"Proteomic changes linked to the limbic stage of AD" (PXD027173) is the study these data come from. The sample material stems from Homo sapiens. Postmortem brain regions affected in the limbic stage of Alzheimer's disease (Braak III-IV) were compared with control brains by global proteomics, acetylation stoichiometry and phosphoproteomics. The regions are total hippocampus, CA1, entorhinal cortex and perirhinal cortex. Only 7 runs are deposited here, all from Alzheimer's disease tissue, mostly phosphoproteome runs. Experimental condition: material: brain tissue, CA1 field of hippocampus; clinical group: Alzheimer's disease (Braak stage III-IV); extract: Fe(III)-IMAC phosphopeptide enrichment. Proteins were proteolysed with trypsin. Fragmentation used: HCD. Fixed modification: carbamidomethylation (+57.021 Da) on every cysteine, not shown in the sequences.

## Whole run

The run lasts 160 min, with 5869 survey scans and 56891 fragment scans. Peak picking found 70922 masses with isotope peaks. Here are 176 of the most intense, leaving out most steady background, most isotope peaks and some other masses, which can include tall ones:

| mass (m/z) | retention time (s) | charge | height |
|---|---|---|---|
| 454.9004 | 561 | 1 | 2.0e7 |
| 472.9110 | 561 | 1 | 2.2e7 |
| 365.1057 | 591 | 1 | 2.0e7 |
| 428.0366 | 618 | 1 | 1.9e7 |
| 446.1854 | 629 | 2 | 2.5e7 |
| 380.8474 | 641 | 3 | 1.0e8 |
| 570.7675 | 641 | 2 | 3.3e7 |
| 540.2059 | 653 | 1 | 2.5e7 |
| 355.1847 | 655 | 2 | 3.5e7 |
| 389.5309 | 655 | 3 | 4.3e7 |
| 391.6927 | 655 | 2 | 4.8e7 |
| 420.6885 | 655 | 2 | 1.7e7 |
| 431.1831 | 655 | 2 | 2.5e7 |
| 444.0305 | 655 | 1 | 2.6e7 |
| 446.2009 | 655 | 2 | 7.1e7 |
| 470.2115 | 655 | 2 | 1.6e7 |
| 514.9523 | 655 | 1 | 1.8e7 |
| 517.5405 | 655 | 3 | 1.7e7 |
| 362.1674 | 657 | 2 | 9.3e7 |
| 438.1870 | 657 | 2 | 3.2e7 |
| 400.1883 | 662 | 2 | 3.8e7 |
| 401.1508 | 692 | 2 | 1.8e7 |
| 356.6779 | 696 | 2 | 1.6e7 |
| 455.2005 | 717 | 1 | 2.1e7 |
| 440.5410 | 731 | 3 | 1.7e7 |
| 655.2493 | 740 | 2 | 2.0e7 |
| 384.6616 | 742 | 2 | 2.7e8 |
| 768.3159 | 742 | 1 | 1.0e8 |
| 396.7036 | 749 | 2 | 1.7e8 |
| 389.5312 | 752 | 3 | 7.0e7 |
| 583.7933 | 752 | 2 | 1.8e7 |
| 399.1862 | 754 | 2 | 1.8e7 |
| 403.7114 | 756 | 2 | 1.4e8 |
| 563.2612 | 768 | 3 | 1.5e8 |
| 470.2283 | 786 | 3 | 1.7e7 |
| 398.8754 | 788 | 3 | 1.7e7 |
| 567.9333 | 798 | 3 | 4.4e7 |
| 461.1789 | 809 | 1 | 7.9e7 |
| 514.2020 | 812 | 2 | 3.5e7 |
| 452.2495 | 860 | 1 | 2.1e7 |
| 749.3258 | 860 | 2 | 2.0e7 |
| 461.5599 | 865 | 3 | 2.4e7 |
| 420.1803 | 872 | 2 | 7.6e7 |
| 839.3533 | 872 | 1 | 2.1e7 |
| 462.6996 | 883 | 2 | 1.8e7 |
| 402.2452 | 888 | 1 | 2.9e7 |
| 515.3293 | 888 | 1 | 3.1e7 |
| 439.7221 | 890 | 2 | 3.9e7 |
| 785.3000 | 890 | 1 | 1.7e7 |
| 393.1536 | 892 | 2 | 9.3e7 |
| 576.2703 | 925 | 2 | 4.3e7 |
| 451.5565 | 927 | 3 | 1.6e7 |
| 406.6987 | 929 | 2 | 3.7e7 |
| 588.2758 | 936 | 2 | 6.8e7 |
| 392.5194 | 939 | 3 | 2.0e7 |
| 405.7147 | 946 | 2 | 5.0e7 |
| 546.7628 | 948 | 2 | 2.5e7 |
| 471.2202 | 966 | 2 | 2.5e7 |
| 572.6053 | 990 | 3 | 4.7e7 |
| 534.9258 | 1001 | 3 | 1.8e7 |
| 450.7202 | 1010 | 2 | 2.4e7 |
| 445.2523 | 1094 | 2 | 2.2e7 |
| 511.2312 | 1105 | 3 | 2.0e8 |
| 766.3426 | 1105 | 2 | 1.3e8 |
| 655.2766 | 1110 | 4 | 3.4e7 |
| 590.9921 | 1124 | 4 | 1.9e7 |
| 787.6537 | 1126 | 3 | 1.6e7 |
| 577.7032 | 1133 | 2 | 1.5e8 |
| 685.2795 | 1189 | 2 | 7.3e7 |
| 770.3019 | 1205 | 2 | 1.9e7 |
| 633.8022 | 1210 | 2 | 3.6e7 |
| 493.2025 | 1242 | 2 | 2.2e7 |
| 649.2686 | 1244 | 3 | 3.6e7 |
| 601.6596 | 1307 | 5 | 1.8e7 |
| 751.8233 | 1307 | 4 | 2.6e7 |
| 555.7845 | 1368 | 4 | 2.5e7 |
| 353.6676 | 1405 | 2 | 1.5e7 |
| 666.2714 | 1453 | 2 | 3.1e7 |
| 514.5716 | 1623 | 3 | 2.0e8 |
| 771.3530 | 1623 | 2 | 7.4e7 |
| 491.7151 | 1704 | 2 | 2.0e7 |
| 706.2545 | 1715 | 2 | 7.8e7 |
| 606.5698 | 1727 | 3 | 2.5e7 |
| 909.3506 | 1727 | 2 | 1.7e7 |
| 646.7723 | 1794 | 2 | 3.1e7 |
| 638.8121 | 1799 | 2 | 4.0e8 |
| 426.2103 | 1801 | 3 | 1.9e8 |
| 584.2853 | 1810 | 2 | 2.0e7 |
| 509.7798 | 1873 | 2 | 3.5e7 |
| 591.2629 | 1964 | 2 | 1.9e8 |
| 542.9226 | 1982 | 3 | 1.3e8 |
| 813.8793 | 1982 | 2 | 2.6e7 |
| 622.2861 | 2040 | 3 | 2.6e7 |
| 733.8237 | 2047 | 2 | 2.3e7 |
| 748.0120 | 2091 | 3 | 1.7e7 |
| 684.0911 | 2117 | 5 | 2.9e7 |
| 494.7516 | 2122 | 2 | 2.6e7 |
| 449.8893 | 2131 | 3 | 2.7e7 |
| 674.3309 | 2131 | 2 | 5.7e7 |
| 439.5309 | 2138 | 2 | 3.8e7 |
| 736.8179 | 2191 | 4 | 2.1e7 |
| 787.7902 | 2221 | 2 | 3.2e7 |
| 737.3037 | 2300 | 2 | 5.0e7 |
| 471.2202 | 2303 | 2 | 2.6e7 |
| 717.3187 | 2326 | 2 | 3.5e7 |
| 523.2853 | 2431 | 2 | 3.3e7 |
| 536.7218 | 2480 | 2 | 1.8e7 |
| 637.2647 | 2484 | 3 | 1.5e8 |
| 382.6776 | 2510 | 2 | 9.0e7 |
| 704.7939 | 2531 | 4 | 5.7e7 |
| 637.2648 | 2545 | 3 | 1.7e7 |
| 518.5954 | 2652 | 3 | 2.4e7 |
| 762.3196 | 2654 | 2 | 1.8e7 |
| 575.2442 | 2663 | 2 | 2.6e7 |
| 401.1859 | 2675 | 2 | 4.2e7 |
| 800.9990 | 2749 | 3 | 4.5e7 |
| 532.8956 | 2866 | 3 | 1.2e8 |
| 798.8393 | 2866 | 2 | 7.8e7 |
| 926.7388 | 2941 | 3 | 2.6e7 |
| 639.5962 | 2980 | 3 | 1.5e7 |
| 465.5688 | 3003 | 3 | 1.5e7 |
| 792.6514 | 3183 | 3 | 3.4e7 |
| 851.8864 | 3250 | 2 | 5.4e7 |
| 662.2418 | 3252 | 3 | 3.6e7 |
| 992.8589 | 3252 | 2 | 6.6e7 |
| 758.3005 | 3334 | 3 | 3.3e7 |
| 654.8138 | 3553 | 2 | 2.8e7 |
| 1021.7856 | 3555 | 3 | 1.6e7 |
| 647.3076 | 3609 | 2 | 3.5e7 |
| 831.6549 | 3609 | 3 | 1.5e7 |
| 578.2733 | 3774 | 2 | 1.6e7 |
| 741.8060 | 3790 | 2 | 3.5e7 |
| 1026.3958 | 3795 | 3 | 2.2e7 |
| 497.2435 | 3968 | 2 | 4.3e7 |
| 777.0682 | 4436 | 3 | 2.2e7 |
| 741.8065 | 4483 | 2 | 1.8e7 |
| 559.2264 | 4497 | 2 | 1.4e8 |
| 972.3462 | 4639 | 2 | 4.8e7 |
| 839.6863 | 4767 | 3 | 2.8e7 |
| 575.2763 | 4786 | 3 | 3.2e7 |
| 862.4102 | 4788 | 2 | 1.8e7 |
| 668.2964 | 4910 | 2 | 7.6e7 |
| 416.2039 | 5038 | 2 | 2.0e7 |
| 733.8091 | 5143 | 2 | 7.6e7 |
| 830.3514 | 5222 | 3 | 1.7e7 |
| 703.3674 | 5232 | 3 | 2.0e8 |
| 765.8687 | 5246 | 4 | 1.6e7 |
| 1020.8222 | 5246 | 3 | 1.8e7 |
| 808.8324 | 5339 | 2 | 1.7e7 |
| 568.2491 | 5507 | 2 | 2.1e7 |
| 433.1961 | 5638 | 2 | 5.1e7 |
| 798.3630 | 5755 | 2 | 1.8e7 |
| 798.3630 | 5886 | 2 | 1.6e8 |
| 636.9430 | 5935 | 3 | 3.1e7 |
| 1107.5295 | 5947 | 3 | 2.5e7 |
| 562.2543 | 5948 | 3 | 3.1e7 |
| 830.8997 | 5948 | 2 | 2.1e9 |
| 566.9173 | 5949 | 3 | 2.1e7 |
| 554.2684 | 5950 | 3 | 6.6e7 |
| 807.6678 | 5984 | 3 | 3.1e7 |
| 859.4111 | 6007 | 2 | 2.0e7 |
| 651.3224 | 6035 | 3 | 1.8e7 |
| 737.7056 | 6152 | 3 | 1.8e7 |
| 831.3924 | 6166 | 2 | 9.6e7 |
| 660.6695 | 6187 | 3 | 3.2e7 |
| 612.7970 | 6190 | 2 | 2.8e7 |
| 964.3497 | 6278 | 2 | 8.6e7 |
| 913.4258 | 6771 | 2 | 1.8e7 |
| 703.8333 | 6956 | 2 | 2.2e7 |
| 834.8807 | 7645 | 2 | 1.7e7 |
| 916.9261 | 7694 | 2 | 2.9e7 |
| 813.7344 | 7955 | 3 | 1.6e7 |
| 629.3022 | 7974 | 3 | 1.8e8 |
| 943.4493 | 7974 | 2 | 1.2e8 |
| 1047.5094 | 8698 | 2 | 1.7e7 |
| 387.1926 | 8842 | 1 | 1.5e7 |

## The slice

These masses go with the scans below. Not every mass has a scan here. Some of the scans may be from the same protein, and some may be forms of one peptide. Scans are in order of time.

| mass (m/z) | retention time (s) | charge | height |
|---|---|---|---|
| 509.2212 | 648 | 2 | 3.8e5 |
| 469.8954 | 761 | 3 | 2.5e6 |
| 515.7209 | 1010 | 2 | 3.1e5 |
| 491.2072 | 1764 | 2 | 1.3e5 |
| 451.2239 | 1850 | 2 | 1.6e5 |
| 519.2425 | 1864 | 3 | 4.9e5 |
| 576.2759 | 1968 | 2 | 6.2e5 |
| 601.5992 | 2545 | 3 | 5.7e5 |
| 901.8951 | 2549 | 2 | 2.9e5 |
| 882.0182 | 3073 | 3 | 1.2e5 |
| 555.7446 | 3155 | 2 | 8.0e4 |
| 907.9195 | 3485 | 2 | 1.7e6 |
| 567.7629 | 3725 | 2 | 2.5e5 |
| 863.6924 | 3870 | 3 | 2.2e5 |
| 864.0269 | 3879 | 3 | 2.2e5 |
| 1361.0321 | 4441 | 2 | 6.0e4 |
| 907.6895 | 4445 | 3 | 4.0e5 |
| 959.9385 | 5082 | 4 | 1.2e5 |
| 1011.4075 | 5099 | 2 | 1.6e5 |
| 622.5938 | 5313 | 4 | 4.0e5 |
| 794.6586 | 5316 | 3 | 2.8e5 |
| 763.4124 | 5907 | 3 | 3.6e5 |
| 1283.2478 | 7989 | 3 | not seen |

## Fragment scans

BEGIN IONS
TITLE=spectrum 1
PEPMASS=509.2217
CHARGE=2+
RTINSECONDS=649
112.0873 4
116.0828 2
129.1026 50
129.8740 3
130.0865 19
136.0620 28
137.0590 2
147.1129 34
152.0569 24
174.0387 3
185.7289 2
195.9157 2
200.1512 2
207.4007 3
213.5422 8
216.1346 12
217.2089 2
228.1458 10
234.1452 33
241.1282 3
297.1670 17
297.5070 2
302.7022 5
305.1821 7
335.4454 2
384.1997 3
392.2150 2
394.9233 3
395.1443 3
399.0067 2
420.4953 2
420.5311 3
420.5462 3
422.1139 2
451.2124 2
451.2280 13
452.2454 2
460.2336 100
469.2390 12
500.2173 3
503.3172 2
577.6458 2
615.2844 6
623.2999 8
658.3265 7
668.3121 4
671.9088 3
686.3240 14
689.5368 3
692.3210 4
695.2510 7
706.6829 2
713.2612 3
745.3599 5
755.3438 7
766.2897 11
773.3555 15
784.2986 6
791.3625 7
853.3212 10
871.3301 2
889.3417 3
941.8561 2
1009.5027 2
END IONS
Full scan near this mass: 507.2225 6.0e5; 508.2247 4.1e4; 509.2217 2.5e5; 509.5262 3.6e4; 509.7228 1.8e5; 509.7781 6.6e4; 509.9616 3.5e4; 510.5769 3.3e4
Best hit: RAS(+79.97)SSGSASK - near certain
Protein: Microtubule-associated protein RP/EB family member 2 (MAPRE2, Q15555)
Peaks accounted for: 112.0873 immonium R-NH3; 129.1026 y(1)-H2O; 130.0865 y(1)-NH3; 147.1129 y(1); 200.1512 a(2); 216.1346 y(2)-H2O; 228.1458 b(2); 234.1452 y(2); 297.1670 b(3)-H3PO4; 305.1821 y(3); 384.1997 b(4)-H3PO4; 392.2150 y(4); 395.1443 b(3); 460.2336 p-H3PO4++; 500.2173 p-H2O++; 615.2844 b(7)-H3PO4; 623.2999 y(7); 686.3240 b(8)-H3PO4; 692.3210 y(8)-H3PO4; 695.2510 b(7)-H2O; 713.2612 b(7); 766.2897 b(8)-H2O; 773.3555 b(9)-H3PO4; 784.2986 b(8); 853.3212 b(9)-H2O; 871.3301 b(9)

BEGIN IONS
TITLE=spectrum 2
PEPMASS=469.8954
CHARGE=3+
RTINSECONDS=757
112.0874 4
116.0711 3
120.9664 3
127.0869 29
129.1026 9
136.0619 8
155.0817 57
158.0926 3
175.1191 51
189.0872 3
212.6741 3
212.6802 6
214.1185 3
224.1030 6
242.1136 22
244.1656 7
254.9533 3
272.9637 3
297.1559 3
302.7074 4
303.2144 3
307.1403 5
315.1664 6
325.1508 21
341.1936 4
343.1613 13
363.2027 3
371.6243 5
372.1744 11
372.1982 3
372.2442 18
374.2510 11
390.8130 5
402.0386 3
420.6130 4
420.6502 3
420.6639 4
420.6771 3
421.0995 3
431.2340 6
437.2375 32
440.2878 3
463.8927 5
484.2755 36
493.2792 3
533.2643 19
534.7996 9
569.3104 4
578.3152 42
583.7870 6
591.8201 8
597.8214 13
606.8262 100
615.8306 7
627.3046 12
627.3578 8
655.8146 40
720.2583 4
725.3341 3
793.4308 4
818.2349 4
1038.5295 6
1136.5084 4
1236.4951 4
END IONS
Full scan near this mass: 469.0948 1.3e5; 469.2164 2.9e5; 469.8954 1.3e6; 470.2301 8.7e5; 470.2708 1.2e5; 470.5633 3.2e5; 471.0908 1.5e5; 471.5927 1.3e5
Best hit: PGSTPSRPSS(+79.97)AKR - toss-up; else PGSTPSRPS(+79.97)SAKR - toss-up
Same sequence; the site is what is uncertain.
Protein: Microtubule-associated protein RP/EB family member 2 (MAPRE2, Q15555)
Peaks accounted for (top candidate): 112.0874 immonium R-NH3; 127.0869 a(2); 155.0817 b(2); 158.0926 y(1)-NH3; 175.1191 y(1); 189.0872 int ST; 214.1185 a(3); 224.1030 b(3)-H2O; 242.1136 b(3); 303.2144 y(2); 315.1664 a(4); 325.1508 b(4)-H2O; 341.1936 int PSR; 343.1613 b(4); 374.2510 y(3); 437.2375 p-H3PO4+++; 463.8927 p-H2O+++; 484.2755 y(9)-H3PO4++; 533.2643 y(9)++; 534.7996 y(10)-H3PO4++; 578.3152 y(11)-H3PO4++; 583.7870 y(10)++; 606.8262 y(12)-H3PO4++; 627.3046 y(11)++; 627.3578 y(6)-H3PO4; 655.8146 y(12)++; 725.3341 y(6)

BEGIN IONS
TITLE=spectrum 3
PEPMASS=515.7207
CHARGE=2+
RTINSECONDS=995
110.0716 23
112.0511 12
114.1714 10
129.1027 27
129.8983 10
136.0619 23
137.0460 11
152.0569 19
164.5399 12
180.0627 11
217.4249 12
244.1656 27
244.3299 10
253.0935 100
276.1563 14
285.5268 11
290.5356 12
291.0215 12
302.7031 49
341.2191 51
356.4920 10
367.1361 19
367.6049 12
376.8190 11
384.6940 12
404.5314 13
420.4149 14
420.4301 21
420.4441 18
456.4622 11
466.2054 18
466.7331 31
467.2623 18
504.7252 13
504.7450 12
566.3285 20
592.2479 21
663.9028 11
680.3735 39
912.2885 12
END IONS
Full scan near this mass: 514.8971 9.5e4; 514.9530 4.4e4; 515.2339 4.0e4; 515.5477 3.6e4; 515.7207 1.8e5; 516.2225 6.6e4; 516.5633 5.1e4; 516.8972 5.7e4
Best hit: DHNVGS(+79.97)PPK - near certain
Protein: Bridge-like lipid transfer protein family member 3B (BLTP3B, A0JNW5)
Peaks accounted for: 110.0716 immonium H; 129.1027 y(1)-H2O; 244.1656 y(2); 253.0935 b(2); 341.2191 y(3); 367.1361 b(3); 466.2054 b(4); 466.7331 p-H3PO4++; 467.2623 y(5)-H3PO4; 566.3285 y(6)-H3PO4; 592.2479 b(6)-H3PO4; 680.3735 y(7)-H3PO4

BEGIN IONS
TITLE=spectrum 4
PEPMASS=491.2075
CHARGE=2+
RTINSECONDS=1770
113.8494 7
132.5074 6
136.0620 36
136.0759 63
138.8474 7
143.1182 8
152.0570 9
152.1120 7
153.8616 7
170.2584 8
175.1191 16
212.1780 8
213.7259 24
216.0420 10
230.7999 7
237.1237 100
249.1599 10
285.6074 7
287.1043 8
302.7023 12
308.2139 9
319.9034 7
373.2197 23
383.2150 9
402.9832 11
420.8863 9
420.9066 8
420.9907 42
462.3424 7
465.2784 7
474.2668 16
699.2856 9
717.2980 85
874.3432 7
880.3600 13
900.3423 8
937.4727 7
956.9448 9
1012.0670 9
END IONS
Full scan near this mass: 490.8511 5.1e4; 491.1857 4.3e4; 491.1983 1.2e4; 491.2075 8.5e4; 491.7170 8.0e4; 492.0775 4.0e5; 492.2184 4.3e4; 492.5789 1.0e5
Best hit: TYY(+79.97)TPTR - near certain
Protein: Ly-6/neurotoxin-like protein 1 (LYNX1, P0DP58)
Peaks accounted for: 136.0759 immonium Y; 175.1191 y(1); 216.0420 immonium Y(ph); 237.1237 a(2); 373.2197 y(3); 474.2668 y(4); 699.2856 y(5)-H2O; 717.2980 y(5); 880.3600 y(6)

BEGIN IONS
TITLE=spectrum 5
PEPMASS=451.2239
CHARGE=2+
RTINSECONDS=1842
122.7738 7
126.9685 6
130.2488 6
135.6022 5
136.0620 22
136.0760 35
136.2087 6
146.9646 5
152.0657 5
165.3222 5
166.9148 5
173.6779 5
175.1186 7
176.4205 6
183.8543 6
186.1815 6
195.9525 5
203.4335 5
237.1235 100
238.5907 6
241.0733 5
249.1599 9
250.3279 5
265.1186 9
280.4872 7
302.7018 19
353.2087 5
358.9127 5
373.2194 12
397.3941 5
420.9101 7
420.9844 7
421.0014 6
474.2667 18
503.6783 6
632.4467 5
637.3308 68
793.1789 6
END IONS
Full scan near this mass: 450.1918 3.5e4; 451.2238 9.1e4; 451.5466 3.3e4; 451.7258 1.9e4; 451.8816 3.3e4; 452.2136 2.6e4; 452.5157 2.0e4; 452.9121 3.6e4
Against scan 4, this peptide measures about 79.97 Da lighter. Recurring here: scan 4's y(1), y(3) and y(4). Moved by the same mass: scan 4's y(5) to 637.3308.
Best hit: TYYTPTR - very likely
Protein: Ly-6/neurotoxin-like protein 1 (LYNX1, P0DP58)
Peaks accounted for: 136.0760 immonium Y; 175.1186 y(1); 237.1235 a(2); 265.1186 b(2); 373.2194 y(3); 474.2667 y(4); 637.3308 y(5)

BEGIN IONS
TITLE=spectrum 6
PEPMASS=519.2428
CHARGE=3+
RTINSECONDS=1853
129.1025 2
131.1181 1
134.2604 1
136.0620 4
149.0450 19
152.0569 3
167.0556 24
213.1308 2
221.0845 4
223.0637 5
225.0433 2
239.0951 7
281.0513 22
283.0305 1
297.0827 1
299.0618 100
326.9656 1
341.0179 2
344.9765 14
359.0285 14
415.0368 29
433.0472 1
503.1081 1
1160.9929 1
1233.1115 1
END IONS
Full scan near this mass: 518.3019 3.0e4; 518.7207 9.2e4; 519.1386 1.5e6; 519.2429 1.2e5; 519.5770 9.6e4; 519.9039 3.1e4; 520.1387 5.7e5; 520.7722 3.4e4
Best hit: LQLHESQKDYS(+79.97)K - toss-up; else LQLHESQKDY(+79.97)SK - long shot; else LQLHES(+79.97)QKDYSK - long shot
Same sequence; the site is what is uncertain.
Protein: a variant or close relative of Src substrate cortactin (CTTN, Q14247), if the peptide is right
Peaks accounted for (top candidate): 129.1025 y(1)-H2O; 149.0450 y(2)-NH3++; 239.0951 y(3)++; 297.0827 y(2)-NH3

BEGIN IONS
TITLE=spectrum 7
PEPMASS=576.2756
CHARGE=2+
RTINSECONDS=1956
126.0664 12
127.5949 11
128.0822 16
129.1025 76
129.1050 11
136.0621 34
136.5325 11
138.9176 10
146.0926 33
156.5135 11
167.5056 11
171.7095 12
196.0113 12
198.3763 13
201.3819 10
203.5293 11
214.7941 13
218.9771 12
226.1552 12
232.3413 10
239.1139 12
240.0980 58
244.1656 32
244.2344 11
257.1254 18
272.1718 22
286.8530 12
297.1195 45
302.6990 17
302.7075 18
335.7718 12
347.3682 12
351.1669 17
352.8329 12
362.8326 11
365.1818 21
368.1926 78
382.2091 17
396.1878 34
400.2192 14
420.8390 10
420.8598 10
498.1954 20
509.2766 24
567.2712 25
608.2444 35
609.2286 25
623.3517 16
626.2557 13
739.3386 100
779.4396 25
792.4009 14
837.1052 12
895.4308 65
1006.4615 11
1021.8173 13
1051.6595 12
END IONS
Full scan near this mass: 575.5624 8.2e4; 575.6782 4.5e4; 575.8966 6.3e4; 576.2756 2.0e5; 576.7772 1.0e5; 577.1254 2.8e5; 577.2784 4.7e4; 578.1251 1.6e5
Best hit: QQGVLQSS(+79.97)PK - very likely; else QQGVLQS(+79.97)SPK - long shot
Same sequence; the site is what is uncertain.
Protein: Phospholipid phosphatase-related protein type 4 (PLPPR4, Q7Z2D5)
Peaks accounted for (top candidate): 129.1025 y(1)-H2O; 226.1552 y(2)-H2O; 239.1139 b(2)-H2O; 240.0980 b(2)-NH3; 244.1656 y(2); 257.1254 b(2); 297.1195 b(3)-NH3; 396.1878 b(4)-NH3; 400.2192 y(4)-H3PO4; 498.1954 y(4); 509.2766 b(5)-NH3; 567.2712 p-H2O++; 608.2444 y(5)-H2O; 609.2286 y(5)-NH3; 626.2557 y(5); 739.3386 y(6); 895.4308 y(8); 1006.4615 y(9)-NH3

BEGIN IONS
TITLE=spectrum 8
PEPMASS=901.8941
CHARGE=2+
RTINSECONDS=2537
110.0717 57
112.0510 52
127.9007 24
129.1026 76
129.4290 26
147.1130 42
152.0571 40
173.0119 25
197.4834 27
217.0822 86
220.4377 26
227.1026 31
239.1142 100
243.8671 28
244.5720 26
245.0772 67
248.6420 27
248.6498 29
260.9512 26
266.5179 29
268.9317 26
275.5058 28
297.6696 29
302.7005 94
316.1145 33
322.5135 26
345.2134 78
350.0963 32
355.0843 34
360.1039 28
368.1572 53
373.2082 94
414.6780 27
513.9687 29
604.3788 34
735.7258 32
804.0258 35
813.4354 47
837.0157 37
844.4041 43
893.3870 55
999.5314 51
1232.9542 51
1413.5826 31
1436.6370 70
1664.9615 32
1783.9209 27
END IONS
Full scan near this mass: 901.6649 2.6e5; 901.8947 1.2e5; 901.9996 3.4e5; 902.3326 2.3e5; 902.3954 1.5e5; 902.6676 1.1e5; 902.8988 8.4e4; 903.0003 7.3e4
Best hit: HTEPNETT(+79.97)PLTEPEK - toss-up; else HTEPNET(+79.97)TPLTEPEK - long shot
Same sequence; the site is what is uncertain.
Protein: Neural cell adhesion molecule 1 (NCAM1, P13591)
Peaks accounted for (top candidate): 110.0717 immonium H; 129.1026 y(1)-H2O; 147.1130 y(1); 239.1142 b(2); 368.1572 b(3); 373.2082 y(3); 813.4354 y(7); 893.3870 p-NH3++

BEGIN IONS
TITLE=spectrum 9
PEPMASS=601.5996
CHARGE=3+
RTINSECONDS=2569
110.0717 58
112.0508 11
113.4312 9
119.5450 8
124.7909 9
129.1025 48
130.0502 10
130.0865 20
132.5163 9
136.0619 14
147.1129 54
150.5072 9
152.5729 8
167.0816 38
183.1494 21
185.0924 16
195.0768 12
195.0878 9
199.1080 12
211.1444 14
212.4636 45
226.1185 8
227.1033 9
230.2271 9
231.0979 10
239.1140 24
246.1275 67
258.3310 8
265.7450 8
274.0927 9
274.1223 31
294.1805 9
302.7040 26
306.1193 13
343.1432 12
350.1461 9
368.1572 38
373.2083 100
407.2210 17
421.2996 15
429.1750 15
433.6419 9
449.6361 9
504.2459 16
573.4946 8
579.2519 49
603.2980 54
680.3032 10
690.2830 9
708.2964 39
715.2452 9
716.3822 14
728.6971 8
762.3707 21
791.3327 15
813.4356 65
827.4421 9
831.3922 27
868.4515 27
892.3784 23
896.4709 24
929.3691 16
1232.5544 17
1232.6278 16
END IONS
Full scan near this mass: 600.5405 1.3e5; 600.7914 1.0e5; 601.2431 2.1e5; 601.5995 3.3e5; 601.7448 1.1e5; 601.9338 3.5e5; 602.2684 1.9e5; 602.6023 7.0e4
Best hit: HTEPNETT(+79.97)PLTEPEK - very likely; else HTEPNET(+79.97)TPLTEPEK - long shot
Same sequence; the site is what is uncertain.
Protein: Neural cell adhesion molecule 1 (NCAM1, P13591)
Peaks accounted for (top candidate): 110.0717 immonium H; 129.1025 y(1)-H2O; 130.0865 y(1)-NH3; 147.1129 y(1); 183.1494 int PL-CO; 199.1080 int EP-CO; 211.1444 int PL; 227.1033 int EP; 231.0979 int TE; 239.1140 b(2); 350.1461 b(3)-H2O; 368.1572 b(3); 373.2083 y(3); 407.2210 y(7)++; 579.2519 b(5); 603.2980 y(5); 680.3032 a(6); 690.2830 b(6)-H2O; 708.2964 b(6); 716.3822 y(6); 791.3327 b(7)-H2O; 813.4356 y(7); 892.3784 b(8)-H3PO4; 896.4709 y(8)-H3PO4

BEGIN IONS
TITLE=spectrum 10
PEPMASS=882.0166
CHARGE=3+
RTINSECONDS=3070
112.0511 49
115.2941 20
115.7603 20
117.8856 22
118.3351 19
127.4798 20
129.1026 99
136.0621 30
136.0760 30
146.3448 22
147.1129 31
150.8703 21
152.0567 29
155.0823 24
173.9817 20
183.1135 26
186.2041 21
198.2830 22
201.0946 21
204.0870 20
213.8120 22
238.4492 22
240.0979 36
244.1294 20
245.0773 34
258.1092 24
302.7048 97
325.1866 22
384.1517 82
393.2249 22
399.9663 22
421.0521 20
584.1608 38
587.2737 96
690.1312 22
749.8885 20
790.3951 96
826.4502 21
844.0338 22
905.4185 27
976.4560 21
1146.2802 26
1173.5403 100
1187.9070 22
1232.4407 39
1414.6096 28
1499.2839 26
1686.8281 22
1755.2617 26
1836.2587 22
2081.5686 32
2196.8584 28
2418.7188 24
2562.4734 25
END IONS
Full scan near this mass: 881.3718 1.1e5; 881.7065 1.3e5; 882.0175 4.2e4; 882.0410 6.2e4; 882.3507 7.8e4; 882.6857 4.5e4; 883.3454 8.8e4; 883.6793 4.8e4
Best hit: EQLS(+79.97)ETEGSGEDEPGNDPSETTQK - toss-up
Protein: Ubiquitin carboxyl-terminal hydrolase 4 (USP4, Q13107), if the peptide is right
Peaks accounted for: 129.1026 y(1)-H2O; 147.1129 y(1); 240.0979 b(2)-H2O; 258.1092 b(2); 384.1517 int PGND; 587.2737 y(11)++; 790.3951 y(7); 905.4185 y(8); 1173.5403 y(11)

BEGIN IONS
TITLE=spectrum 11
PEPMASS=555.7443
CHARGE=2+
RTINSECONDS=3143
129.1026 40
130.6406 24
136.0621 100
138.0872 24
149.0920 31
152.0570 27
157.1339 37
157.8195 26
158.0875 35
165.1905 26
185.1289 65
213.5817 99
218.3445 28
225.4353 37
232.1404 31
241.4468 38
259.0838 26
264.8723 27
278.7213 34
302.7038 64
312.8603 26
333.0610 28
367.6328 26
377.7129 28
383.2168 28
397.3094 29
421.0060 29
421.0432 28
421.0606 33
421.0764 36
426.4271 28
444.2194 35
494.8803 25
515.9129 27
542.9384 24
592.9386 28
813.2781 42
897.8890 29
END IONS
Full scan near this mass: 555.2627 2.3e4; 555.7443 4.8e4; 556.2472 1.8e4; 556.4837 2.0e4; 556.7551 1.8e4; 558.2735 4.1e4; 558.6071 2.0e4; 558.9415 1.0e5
Best hit: LALSDS(+79.97)PDGR - toss-up; else LALS(+79.97)DSPDGR - long shot
Same sequence; the site is what is uncertain.
Protein: Voltage-gated potassium channel KCNC1 (KCNC1, P48547), if the peptide is right
Peaks accounted for (top candidate): 157.1339 a(2); 185.1289 b(2); 232.1404 y(2); 444.2194 y(4); 813.2781 y(7)

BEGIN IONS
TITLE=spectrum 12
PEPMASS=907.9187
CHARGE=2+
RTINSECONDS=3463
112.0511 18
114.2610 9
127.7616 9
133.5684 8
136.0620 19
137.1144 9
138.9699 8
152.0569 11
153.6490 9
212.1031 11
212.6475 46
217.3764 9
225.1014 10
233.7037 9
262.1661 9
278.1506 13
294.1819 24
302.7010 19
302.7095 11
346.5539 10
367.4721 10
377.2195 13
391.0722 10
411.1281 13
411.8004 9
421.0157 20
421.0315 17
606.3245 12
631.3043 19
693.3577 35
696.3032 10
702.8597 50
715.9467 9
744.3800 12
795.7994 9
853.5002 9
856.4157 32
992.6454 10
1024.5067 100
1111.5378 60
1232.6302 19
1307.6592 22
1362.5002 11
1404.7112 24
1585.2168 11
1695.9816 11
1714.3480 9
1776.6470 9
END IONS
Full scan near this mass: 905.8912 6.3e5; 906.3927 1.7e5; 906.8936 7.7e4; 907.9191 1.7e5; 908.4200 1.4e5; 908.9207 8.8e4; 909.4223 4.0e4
Best hit: T(+79.97)QTPPVSPAPQPTEER - toss-up; else TQT(+79.97)PPVSPAPQPTEER - toss-up
Same sequence; the site is what is uncertain.
Protein: Src substrate cortactin (CTTN, Q14247)
Peaks accounted for (top candidate): 212.1031 b(2)-H3PO4; 294.1819 int PPV; 411.1281 b(3); 606.3245 b(6)-H3PO4; 631.3043 y(5); 693.3577 b(7)-H3PO4; 702.8597 y(13)++; 744.3800 y(14)-H2O++; 856.4157 y(7); 1024.5067 y(9); 1111.5378 y(10); 1307.6592 y(12); 1404.7112 y(13)

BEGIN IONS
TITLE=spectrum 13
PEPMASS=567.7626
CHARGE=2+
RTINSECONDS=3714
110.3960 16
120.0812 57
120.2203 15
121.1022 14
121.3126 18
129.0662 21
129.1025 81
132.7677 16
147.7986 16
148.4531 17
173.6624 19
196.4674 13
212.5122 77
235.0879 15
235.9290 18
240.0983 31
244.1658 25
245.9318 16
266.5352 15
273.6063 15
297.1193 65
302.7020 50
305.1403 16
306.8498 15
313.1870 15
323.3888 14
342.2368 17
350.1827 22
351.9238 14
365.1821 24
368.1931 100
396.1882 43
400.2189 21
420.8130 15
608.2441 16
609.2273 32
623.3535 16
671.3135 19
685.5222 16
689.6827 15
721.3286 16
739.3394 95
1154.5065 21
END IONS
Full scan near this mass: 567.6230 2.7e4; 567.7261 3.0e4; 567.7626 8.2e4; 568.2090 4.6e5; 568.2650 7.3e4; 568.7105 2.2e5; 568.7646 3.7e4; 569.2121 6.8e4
Compared with scan 7, this peptide measures about 17.03 Da lighter. Shared peaks include scan 7's y(2) and y(6). Shifted by that mass: that scan's b(2) to 240.0983.
Best hit: (-17.03)-QQGVLQSS(+79.97)PK - near certain
Protein: Phospholipid phosphatase-related protein type 4 (PLPPR4, Q7Z2D5)
Peaks accounted for: 129.1025 y(1)-H2O; 240.0983 b(2); 244.1658 y(2); 297.1193 b(3); 313.1870 y(3)-H3PO4; 368.1931 a(4); 396.1882 b(4); 400.2189 y(4)-H3PO4; 608.2441 y(5)-H2O; 609.2273 y(5)-NH3; 721.3286 y(6)-H2O; 739.3394 y(6)

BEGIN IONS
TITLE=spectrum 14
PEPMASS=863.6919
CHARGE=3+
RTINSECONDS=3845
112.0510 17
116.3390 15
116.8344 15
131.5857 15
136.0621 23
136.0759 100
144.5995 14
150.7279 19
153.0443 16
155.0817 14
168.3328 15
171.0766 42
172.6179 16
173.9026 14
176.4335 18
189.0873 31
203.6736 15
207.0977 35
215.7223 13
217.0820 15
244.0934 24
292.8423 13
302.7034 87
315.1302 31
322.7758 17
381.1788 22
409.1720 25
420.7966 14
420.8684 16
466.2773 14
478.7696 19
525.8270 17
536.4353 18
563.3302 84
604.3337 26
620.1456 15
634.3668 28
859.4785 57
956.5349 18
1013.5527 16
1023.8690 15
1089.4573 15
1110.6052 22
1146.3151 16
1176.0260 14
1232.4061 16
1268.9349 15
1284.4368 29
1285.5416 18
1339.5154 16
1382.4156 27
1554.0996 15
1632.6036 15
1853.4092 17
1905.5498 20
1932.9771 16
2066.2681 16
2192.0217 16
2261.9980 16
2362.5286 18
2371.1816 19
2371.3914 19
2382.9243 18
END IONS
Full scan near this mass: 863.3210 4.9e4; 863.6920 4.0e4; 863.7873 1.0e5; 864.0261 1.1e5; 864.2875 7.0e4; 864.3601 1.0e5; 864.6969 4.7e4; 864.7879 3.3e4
Best hit: SSSAAS(+79.97)S(+79.97)DDEREPPGPPGAAPPPPR - long shot; else S(+79.97)SSAAS(+79.97)SDDEREPPGPPGAAPPPPR - long shot; else S(+79.97)SSAASS(+79.97)DDEREPPGPPGAAPPPPR - long shot; else SSS(+79.97)AAS(+79.97)SDDEREPPGPPGAAPPPPR - long shot
Same sequence; the site is what is uncertain.
Protein: PiggyBac transposable element-derived protein 5 (PGBD5, Q8N414), if the peptide is right
Peaks accounted for (top candidate): 244.0934 b(3)-H2O; 315.1302 b(4)-H2O; 381.1788 int EPPG; 466.2773 y(4); 478.7696 y(10)++; 563.3302 y(5); 604.3337 y(13)++; 634.3668 y(6); 859.4785 y(9); 956.5349 y(10); 1013.5527 y(11); 1110.6052 y(12); 1284.4368 b(12)-H3PO4; 1382.4156 b(12); 1632.6036 b(16)-H3PO4

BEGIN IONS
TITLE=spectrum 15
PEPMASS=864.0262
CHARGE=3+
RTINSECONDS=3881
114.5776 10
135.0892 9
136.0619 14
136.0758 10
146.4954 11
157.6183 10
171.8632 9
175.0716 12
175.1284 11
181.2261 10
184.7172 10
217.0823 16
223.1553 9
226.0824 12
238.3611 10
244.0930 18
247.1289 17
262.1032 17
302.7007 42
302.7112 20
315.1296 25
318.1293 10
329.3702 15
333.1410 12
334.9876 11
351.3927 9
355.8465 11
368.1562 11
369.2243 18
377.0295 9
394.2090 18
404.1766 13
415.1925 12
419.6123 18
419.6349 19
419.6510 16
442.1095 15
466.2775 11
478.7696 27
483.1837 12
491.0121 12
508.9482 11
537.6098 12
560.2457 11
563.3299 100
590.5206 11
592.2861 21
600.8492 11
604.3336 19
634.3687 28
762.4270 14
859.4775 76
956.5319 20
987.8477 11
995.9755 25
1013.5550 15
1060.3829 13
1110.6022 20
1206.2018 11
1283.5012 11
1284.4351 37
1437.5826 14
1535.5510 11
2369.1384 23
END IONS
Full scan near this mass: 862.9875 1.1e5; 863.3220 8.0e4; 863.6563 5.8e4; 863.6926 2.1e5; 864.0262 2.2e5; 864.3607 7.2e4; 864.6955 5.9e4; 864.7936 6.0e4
Best hit: SSSAAS(+79.97)S(+79.97)DDEREPPGPPGAAPPPPR picked at isotope +1 - near certain
Protein: PiggyBac transposable element-derived protein 5 (PGBD5, Q8N414)
Peaks accounted for: 175.0716 b(2); 244.0930 b(3)-H2O; 262.1032 b(3); 315.1296 b(4)-H2O; 333.1410 b(4); 369.2243 y(3); 394.2090 int PPGAA; 404.1766 b(5); 415.1925 int ERE; 466.2775 y(4); 478.7696 y(10)++; 563.3299 y(5); 604.3336 y(13)++; 634.3687 y(6); 762.4270 y(8); 859.4775 y(9); 956.5319 y(10); 1013.5550 y(11); 1110.6022 y(12); 1284.4351 b(12)-H3PO4

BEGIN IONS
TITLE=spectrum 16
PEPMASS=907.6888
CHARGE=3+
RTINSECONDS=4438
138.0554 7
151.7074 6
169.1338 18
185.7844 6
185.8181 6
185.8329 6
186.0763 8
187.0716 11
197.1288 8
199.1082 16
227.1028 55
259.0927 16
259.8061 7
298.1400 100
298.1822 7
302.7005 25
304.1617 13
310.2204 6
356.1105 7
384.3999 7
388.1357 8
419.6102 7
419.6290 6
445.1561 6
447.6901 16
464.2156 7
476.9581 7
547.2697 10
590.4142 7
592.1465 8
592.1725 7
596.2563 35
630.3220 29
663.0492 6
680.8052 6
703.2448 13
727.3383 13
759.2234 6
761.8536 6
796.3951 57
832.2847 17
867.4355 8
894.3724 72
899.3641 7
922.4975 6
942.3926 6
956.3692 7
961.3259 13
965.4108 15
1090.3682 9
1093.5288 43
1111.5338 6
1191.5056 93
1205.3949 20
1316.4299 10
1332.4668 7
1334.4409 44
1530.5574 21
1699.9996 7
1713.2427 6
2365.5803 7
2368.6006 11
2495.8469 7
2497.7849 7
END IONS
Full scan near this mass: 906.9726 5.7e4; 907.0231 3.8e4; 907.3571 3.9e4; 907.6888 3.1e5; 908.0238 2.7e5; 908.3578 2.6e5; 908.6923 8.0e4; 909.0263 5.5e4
Best hit: GEEEEEEEEDEPVPEAPS(+79.97)PTQER - near certain
Protein: CAP-Gly domain-containing linker protein 3 (CLIP3, Q96DZ5)
Peaks accounted for: 169.1338 int PV-CO; 187.0716 b(2); 197.1288 int PV; 199.1082 int PT; 227.1028 int EP; 259.0927 int EE; 298.1400 int PEA; 304.1617 y(2); 388.1357 int EEE; 445.1561 b(4); 447.6901 y(7)++; 547.2697 y(10)-H3PO4++; 596.2563 y(10)++; 630.3220 y(5); 703.2448 b(6); 796.3951 y(7)-H3PO4; 832.2847 b(7); 867.4355 y(8)-H3PO4; 894.3724 y(7); 961.3259 b(8); 965.4108 y(8); 1090.3682 b(9); 1093.5288 y(10)-H3PO4; 1191.5056 y(10); 1205.3949 b(10); 1316.4299 b(11)-H2O; 1334.4409 b(11); 1530.5574 b(13)

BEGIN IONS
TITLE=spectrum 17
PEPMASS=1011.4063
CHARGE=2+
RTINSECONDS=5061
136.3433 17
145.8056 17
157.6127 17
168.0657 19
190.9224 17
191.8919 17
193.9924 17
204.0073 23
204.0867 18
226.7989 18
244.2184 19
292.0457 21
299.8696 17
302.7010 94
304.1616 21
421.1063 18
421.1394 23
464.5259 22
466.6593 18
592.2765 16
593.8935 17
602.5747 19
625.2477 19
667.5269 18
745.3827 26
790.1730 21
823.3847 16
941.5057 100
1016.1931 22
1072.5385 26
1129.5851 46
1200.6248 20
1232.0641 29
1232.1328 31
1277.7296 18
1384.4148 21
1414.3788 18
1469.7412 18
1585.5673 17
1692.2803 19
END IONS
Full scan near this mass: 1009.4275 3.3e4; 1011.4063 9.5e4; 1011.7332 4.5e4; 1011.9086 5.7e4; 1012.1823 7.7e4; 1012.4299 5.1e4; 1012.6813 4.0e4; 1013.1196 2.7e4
Best hit: S(+79.97)PSDS(+79.97)STASTPVAEQIER - long shot; else S(+79.97)PSDSS(+79.97)TASTPVAEQIER - long shot; else S(+79.97)PS(+79.97)DSSTASTPVAEQIER - long shot; else S(+79.97)PSDSST(+79.97)ASTPVAEQIER - long shot
Same sequence; the site is what is uncertain.
Protein: Drebrin (DBN1, Q16643), if the peptide is right
Peaks accounted for (top candidate): 304.1616 y(2); 745.3827 y(6); 941.5057 y(8); 1129.5851 y(10); 1200.6248 y(11)

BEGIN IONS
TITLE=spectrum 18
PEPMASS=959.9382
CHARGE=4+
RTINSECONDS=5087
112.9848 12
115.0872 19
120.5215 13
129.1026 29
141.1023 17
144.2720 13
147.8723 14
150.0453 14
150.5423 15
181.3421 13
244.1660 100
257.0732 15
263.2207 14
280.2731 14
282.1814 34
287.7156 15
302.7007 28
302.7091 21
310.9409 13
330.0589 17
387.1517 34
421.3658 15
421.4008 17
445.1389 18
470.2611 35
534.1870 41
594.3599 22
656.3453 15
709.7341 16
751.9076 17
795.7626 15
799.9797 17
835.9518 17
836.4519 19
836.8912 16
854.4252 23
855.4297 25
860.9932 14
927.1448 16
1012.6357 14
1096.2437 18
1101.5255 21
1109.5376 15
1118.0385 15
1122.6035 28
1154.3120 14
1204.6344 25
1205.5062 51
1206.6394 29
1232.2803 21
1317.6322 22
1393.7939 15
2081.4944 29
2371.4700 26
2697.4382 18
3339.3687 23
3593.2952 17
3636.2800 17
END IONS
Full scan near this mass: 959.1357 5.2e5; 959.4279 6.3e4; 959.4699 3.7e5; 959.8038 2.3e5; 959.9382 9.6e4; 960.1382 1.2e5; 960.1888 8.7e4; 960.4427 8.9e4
Best hit: AAEDM(+15.99)PEAEQDLERPPTPAGGRPDS(+79.97)PGLQAPAGQQR picked at isotope +1 - toss-up; else AAEDM(+15.99)PEAEQDLERPPT(+79.97)PAGGRPDSPGLQAPAGQQR picked at isotope +1 - long shot
Same sequence; the site is what is uncertain.
Protein: Amyloid-beta A4 precursor protein-binding family A member 1 (APBA1, Q02410), if the peptide is right
Peaks accounted for (top candidate): 115.0872 a(2); 387.1517 b(4); 534.1870 b(5); 656.3453 y(6); 1101.5255 y(31)+++; 1118.0385 y(22)++; 1122.6035 y(11)

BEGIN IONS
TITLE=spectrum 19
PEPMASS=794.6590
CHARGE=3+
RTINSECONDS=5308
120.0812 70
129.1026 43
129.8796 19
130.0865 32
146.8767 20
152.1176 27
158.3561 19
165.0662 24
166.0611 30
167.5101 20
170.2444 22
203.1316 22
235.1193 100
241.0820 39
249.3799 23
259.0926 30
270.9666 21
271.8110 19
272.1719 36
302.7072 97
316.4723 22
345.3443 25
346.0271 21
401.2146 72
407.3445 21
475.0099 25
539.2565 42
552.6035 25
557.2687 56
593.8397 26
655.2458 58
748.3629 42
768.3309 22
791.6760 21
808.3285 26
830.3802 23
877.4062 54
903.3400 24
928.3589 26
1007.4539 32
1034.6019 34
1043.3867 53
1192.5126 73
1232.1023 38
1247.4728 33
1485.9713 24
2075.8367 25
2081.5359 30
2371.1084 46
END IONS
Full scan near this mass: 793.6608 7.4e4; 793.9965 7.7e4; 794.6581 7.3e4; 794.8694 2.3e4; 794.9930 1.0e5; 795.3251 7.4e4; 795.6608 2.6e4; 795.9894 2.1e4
Best hit: PHPSISEEEEGFDCLSS(+79.97)PER - very likely; else PHPSISEEEEGFDCLS(+79.97)SPER - long shot
Same sequence; the site is what is uncertain.
Protein: C-Jun-amino-terminal kinase-interacting protein 1 (MAPK8IP1, Q9UQF2)
Peaks accounted for (top candidate): 120.0812 immonium F; 235.1193 b(2); 401.2146 y(3); 557.2687 y(5)-H3PO4; 655.2458 y(5); 748.3629 b(7); 768.3309 y(6); 830.3802 y(7)-H3PO4; 877.4062 b(8); 928.3589 y(7); 1043.3867 y(8); 1192.5126 b(11); 1247.4728 y(10)

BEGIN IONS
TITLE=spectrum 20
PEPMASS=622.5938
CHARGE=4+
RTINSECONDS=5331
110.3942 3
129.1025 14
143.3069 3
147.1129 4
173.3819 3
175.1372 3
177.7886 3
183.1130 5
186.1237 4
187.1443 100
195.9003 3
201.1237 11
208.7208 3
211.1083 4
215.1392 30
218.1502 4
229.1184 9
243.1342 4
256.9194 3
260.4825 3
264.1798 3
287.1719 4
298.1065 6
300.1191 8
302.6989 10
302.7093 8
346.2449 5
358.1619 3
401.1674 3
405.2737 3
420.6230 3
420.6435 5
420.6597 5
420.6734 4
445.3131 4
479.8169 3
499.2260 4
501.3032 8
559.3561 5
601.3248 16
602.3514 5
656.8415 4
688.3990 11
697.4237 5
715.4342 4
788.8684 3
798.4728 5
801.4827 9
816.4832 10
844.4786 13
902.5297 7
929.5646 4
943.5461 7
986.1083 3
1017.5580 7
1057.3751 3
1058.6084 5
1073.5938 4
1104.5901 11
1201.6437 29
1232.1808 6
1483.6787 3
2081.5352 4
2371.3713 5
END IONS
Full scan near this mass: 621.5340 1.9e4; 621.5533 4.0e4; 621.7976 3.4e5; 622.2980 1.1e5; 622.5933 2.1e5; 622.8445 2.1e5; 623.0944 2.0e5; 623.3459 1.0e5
Best hit: TLTGKTITLEVEPSDTIENVKAK - near certain
Protein: Ubiquitin-ribosomal protein eL40 fusion protein (UBA52, P62987) (or a close relative)
Peaks accounted for: 129.1025 y(1)-H2O; 147.1129 y(1); 186.1237 int GK; 187.1443 a(2); 201.1237 y(2)-NH3; 211.1083 int EV-H2O; 215.1392 b(2); 218.1502 y(2); 229.1184 int EV; 243.1342 int LE; 287.1719 int TGK; 300.1191 int PSD; 346.2449 y(3); 358.1619 int EVE; 401.1674 int PSDT; 445.3131 y(4); 501.3032 b(5); 559.3561 y(5); 601.3248 y(11)++; 602.3514 b(6); 656.8415 y(12)-H2O++; 688.3990 y(6); 697.4237 b(7)-H2O; 715.4342 b(7); 798.4728 b(8)-H2O; 801.4827 y(7); 816.4832 b(8); 902.5297 y(8); 929.5646 b(9); 1017.5580 y(9); 1058.6084 b(10); 1104.5901 y(10); 1201.6437 y(11)

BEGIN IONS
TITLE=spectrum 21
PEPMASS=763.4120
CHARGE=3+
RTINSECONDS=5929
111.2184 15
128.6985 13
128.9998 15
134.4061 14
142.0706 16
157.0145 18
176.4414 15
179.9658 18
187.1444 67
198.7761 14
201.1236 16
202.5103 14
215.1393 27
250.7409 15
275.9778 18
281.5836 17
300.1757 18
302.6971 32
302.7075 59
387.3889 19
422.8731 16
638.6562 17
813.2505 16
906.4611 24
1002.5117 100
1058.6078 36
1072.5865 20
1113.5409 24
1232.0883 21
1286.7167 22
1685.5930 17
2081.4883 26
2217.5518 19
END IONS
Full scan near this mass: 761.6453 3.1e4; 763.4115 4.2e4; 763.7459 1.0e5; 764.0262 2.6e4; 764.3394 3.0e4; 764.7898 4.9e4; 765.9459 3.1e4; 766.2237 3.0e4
Compared with scan 20, the neutral mass is about 199.13 Da lighter. The peaks in common include scan 20's b(2) and b(10). Moved by the same mass: that scan's y(11) to 1002.5117 (y(9) here).
Best hit: TLTGKTITLEVEPSDTIENVK - toss-up
Protein: Ubiquitin-ribosomal protein eL40 fusion protein (UBA52, P62987) (or a close relative), if the peptide is right
Peaks accounted for: 187.1444 a(2); 215.1393 b(2); 1002.5117 y(9); 1058.6078 b(10); 1113.5409 y(10)-H2O; 1286.7167 b(12)

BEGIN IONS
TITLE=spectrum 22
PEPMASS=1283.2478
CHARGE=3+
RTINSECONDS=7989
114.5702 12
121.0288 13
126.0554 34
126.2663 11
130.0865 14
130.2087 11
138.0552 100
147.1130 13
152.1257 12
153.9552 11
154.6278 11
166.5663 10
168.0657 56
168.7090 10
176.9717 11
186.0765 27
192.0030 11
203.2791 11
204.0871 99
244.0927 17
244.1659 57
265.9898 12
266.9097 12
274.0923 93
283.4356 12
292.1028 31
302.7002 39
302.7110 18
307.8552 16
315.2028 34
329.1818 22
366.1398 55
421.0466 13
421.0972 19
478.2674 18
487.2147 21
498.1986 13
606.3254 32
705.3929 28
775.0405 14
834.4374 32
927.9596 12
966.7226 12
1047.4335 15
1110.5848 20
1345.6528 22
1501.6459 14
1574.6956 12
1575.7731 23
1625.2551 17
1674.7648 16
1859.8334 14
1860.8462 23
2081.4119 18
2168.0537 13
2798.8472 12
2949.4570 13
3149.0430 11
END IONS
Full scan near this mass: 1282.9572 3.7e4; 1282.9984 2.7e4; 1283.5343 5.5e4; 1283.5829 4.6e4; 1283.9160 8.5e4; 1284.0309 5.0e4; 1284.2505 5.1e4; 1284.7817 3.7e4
Best hit: SIQYTDAGEYICTASNTIGQDSQSM(+15.99)YLEVQYAPK - very likely
Protein: Neural cell adhesion molecule 1 (NCAM1, P13591)
Peaks accounted for: 130.0865 y(1)-NH3; 147.1130 y(1); 244.0927 int DAG; 244.1659 y(2); 315.2028 y(3); 329.1818 b(3); 478.2674 y(4); 606.3254 y(5); 705.3929 y(6); 834.4374 y(7); 1110.5848 y(9); 1674.7648 y(14)

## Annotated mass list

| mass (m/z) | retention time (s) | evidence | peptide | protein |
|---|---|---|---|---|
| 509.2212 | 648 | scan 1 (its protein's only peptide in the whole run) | RAS(+79.97)SSGSASK | MAPRE2 (rests on one peptide) |
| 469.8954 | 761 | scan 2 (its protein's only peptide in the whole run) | PGSTPSRPSS(+79.97)AKR (site uncertain) | MAPRE2 (rests on one peptide) |
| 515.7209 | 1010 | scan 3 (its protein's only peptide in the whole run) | DHNVGS(+79.97)PPK | BLTP3B (rests on one peptide) |
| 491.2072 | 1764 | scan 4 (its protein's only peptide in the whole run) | TYY(+79.97)TPTR | LYNX1 (rests on one peptide) |
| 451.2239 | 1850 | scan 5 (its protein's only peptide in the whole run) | TYYTPTR | LYNX1 (rests on one peptide) |
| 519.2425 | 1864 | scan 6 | LQLHESQKDYS(+79.97)K (only a guess) | a variant or close relative of CTTN, if the peptide is right |
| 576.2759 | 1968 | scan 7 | QQGVLQSS(+79.97)PK (site uncertain) | PLPPR4 |
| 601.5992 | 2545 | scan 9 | HTEPNETT(+79.97)PLTEPEK (site uncertain) | NCAM1 |
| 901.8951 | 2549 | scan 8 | HTEPNETT(+79.97)PLTEPEK (site uncertain) | NCAM1 |
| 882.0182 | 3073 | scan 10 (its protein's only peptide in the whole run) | EQLS(+79.97)ETEGSGEDEPGNDPSETTQK (uncertain) | USP4, if the peptide is right (rests on one peptide) |
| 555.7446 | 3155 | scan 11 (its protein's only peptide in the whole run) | LALSDS(+79.97)PDGR (only a guess) | KCNC1, if the peptide is right (rests on one peptide) |
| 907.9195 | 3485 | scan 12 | T(+79.97)QTPPVSPAPQPTEER (site uncertain) | CTTN |
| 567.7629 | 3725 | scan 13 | (-17.03)-QQGVLQSS(+79.97)PK | PLPPR4 |
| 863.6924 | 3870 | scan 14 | SSSAAS(+79.97)S(+79.97)DDEREPPGPPGAAPPPPR (only a guess) | PGBD5, if the peptide is right |
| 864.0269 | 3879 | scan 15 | SSSAAS(+79.97)S(+79.97)DDEREPPGPPGAAPPPPR picked at isotope +1 | PGBD5 |
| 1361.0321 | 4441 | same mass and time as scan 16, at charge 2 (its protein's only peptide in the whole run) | GEEEEEEEEDEPVPEAPS(+79.97)PTQER | CLIP3 (rests on one peptide) |
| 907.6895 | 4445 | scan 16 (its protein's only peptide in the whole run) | GEEEEEEEEDEPVPEAPS(+79.97)PTQER | CLIP3 (rests on one peptide) |
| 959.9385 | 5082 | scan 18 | AAEDM(+15.99)PEAEQDLERPPTPAGGRPDS(+79.97)PGLQAPAGQQR picked at isotope +1 (only a guess) | APBA1, if the peptide is right |
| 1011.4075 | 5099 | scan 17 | S(+79.97)PSDS(+79.97)STASTPVAEQIER (only a guess) | DBN1, if the peptide is right |
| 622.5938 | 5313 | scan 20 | TLTGKTITLEVEPSDTIENVKAK | UBA52 (or a close relative) |
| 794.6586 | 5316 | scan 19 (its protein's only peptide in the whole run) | PHPSISEEEEGFDCLSS(+79.97)PER (site uncertain) | MAPK8IP1 (rests on one peptide) |
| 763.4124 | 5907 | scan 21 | TLTGKTITLEVEPSDTIENVK (uncertain) | UBA52 (or a close relative), if the peptide is right |
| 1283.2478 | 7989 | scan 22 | SIQYTDAGEYICTASNTIGQDSQSM(+15.99)YLEVQYAPK | NCAM1 |

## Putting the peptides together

- Scans 1 and 2: 2 peptides of Microtubule-associated protein RP/EB family member 2 (MAPRE2, Q15555). These scans cover residues 214-235 of its 327 residues.
- Scans 8, 9 and 22: 2 peptides of Neural cell adhesion molecule 1 (NCAM1, P13591). These scans cover residues 384-417 and 806-820 of its 858 residues.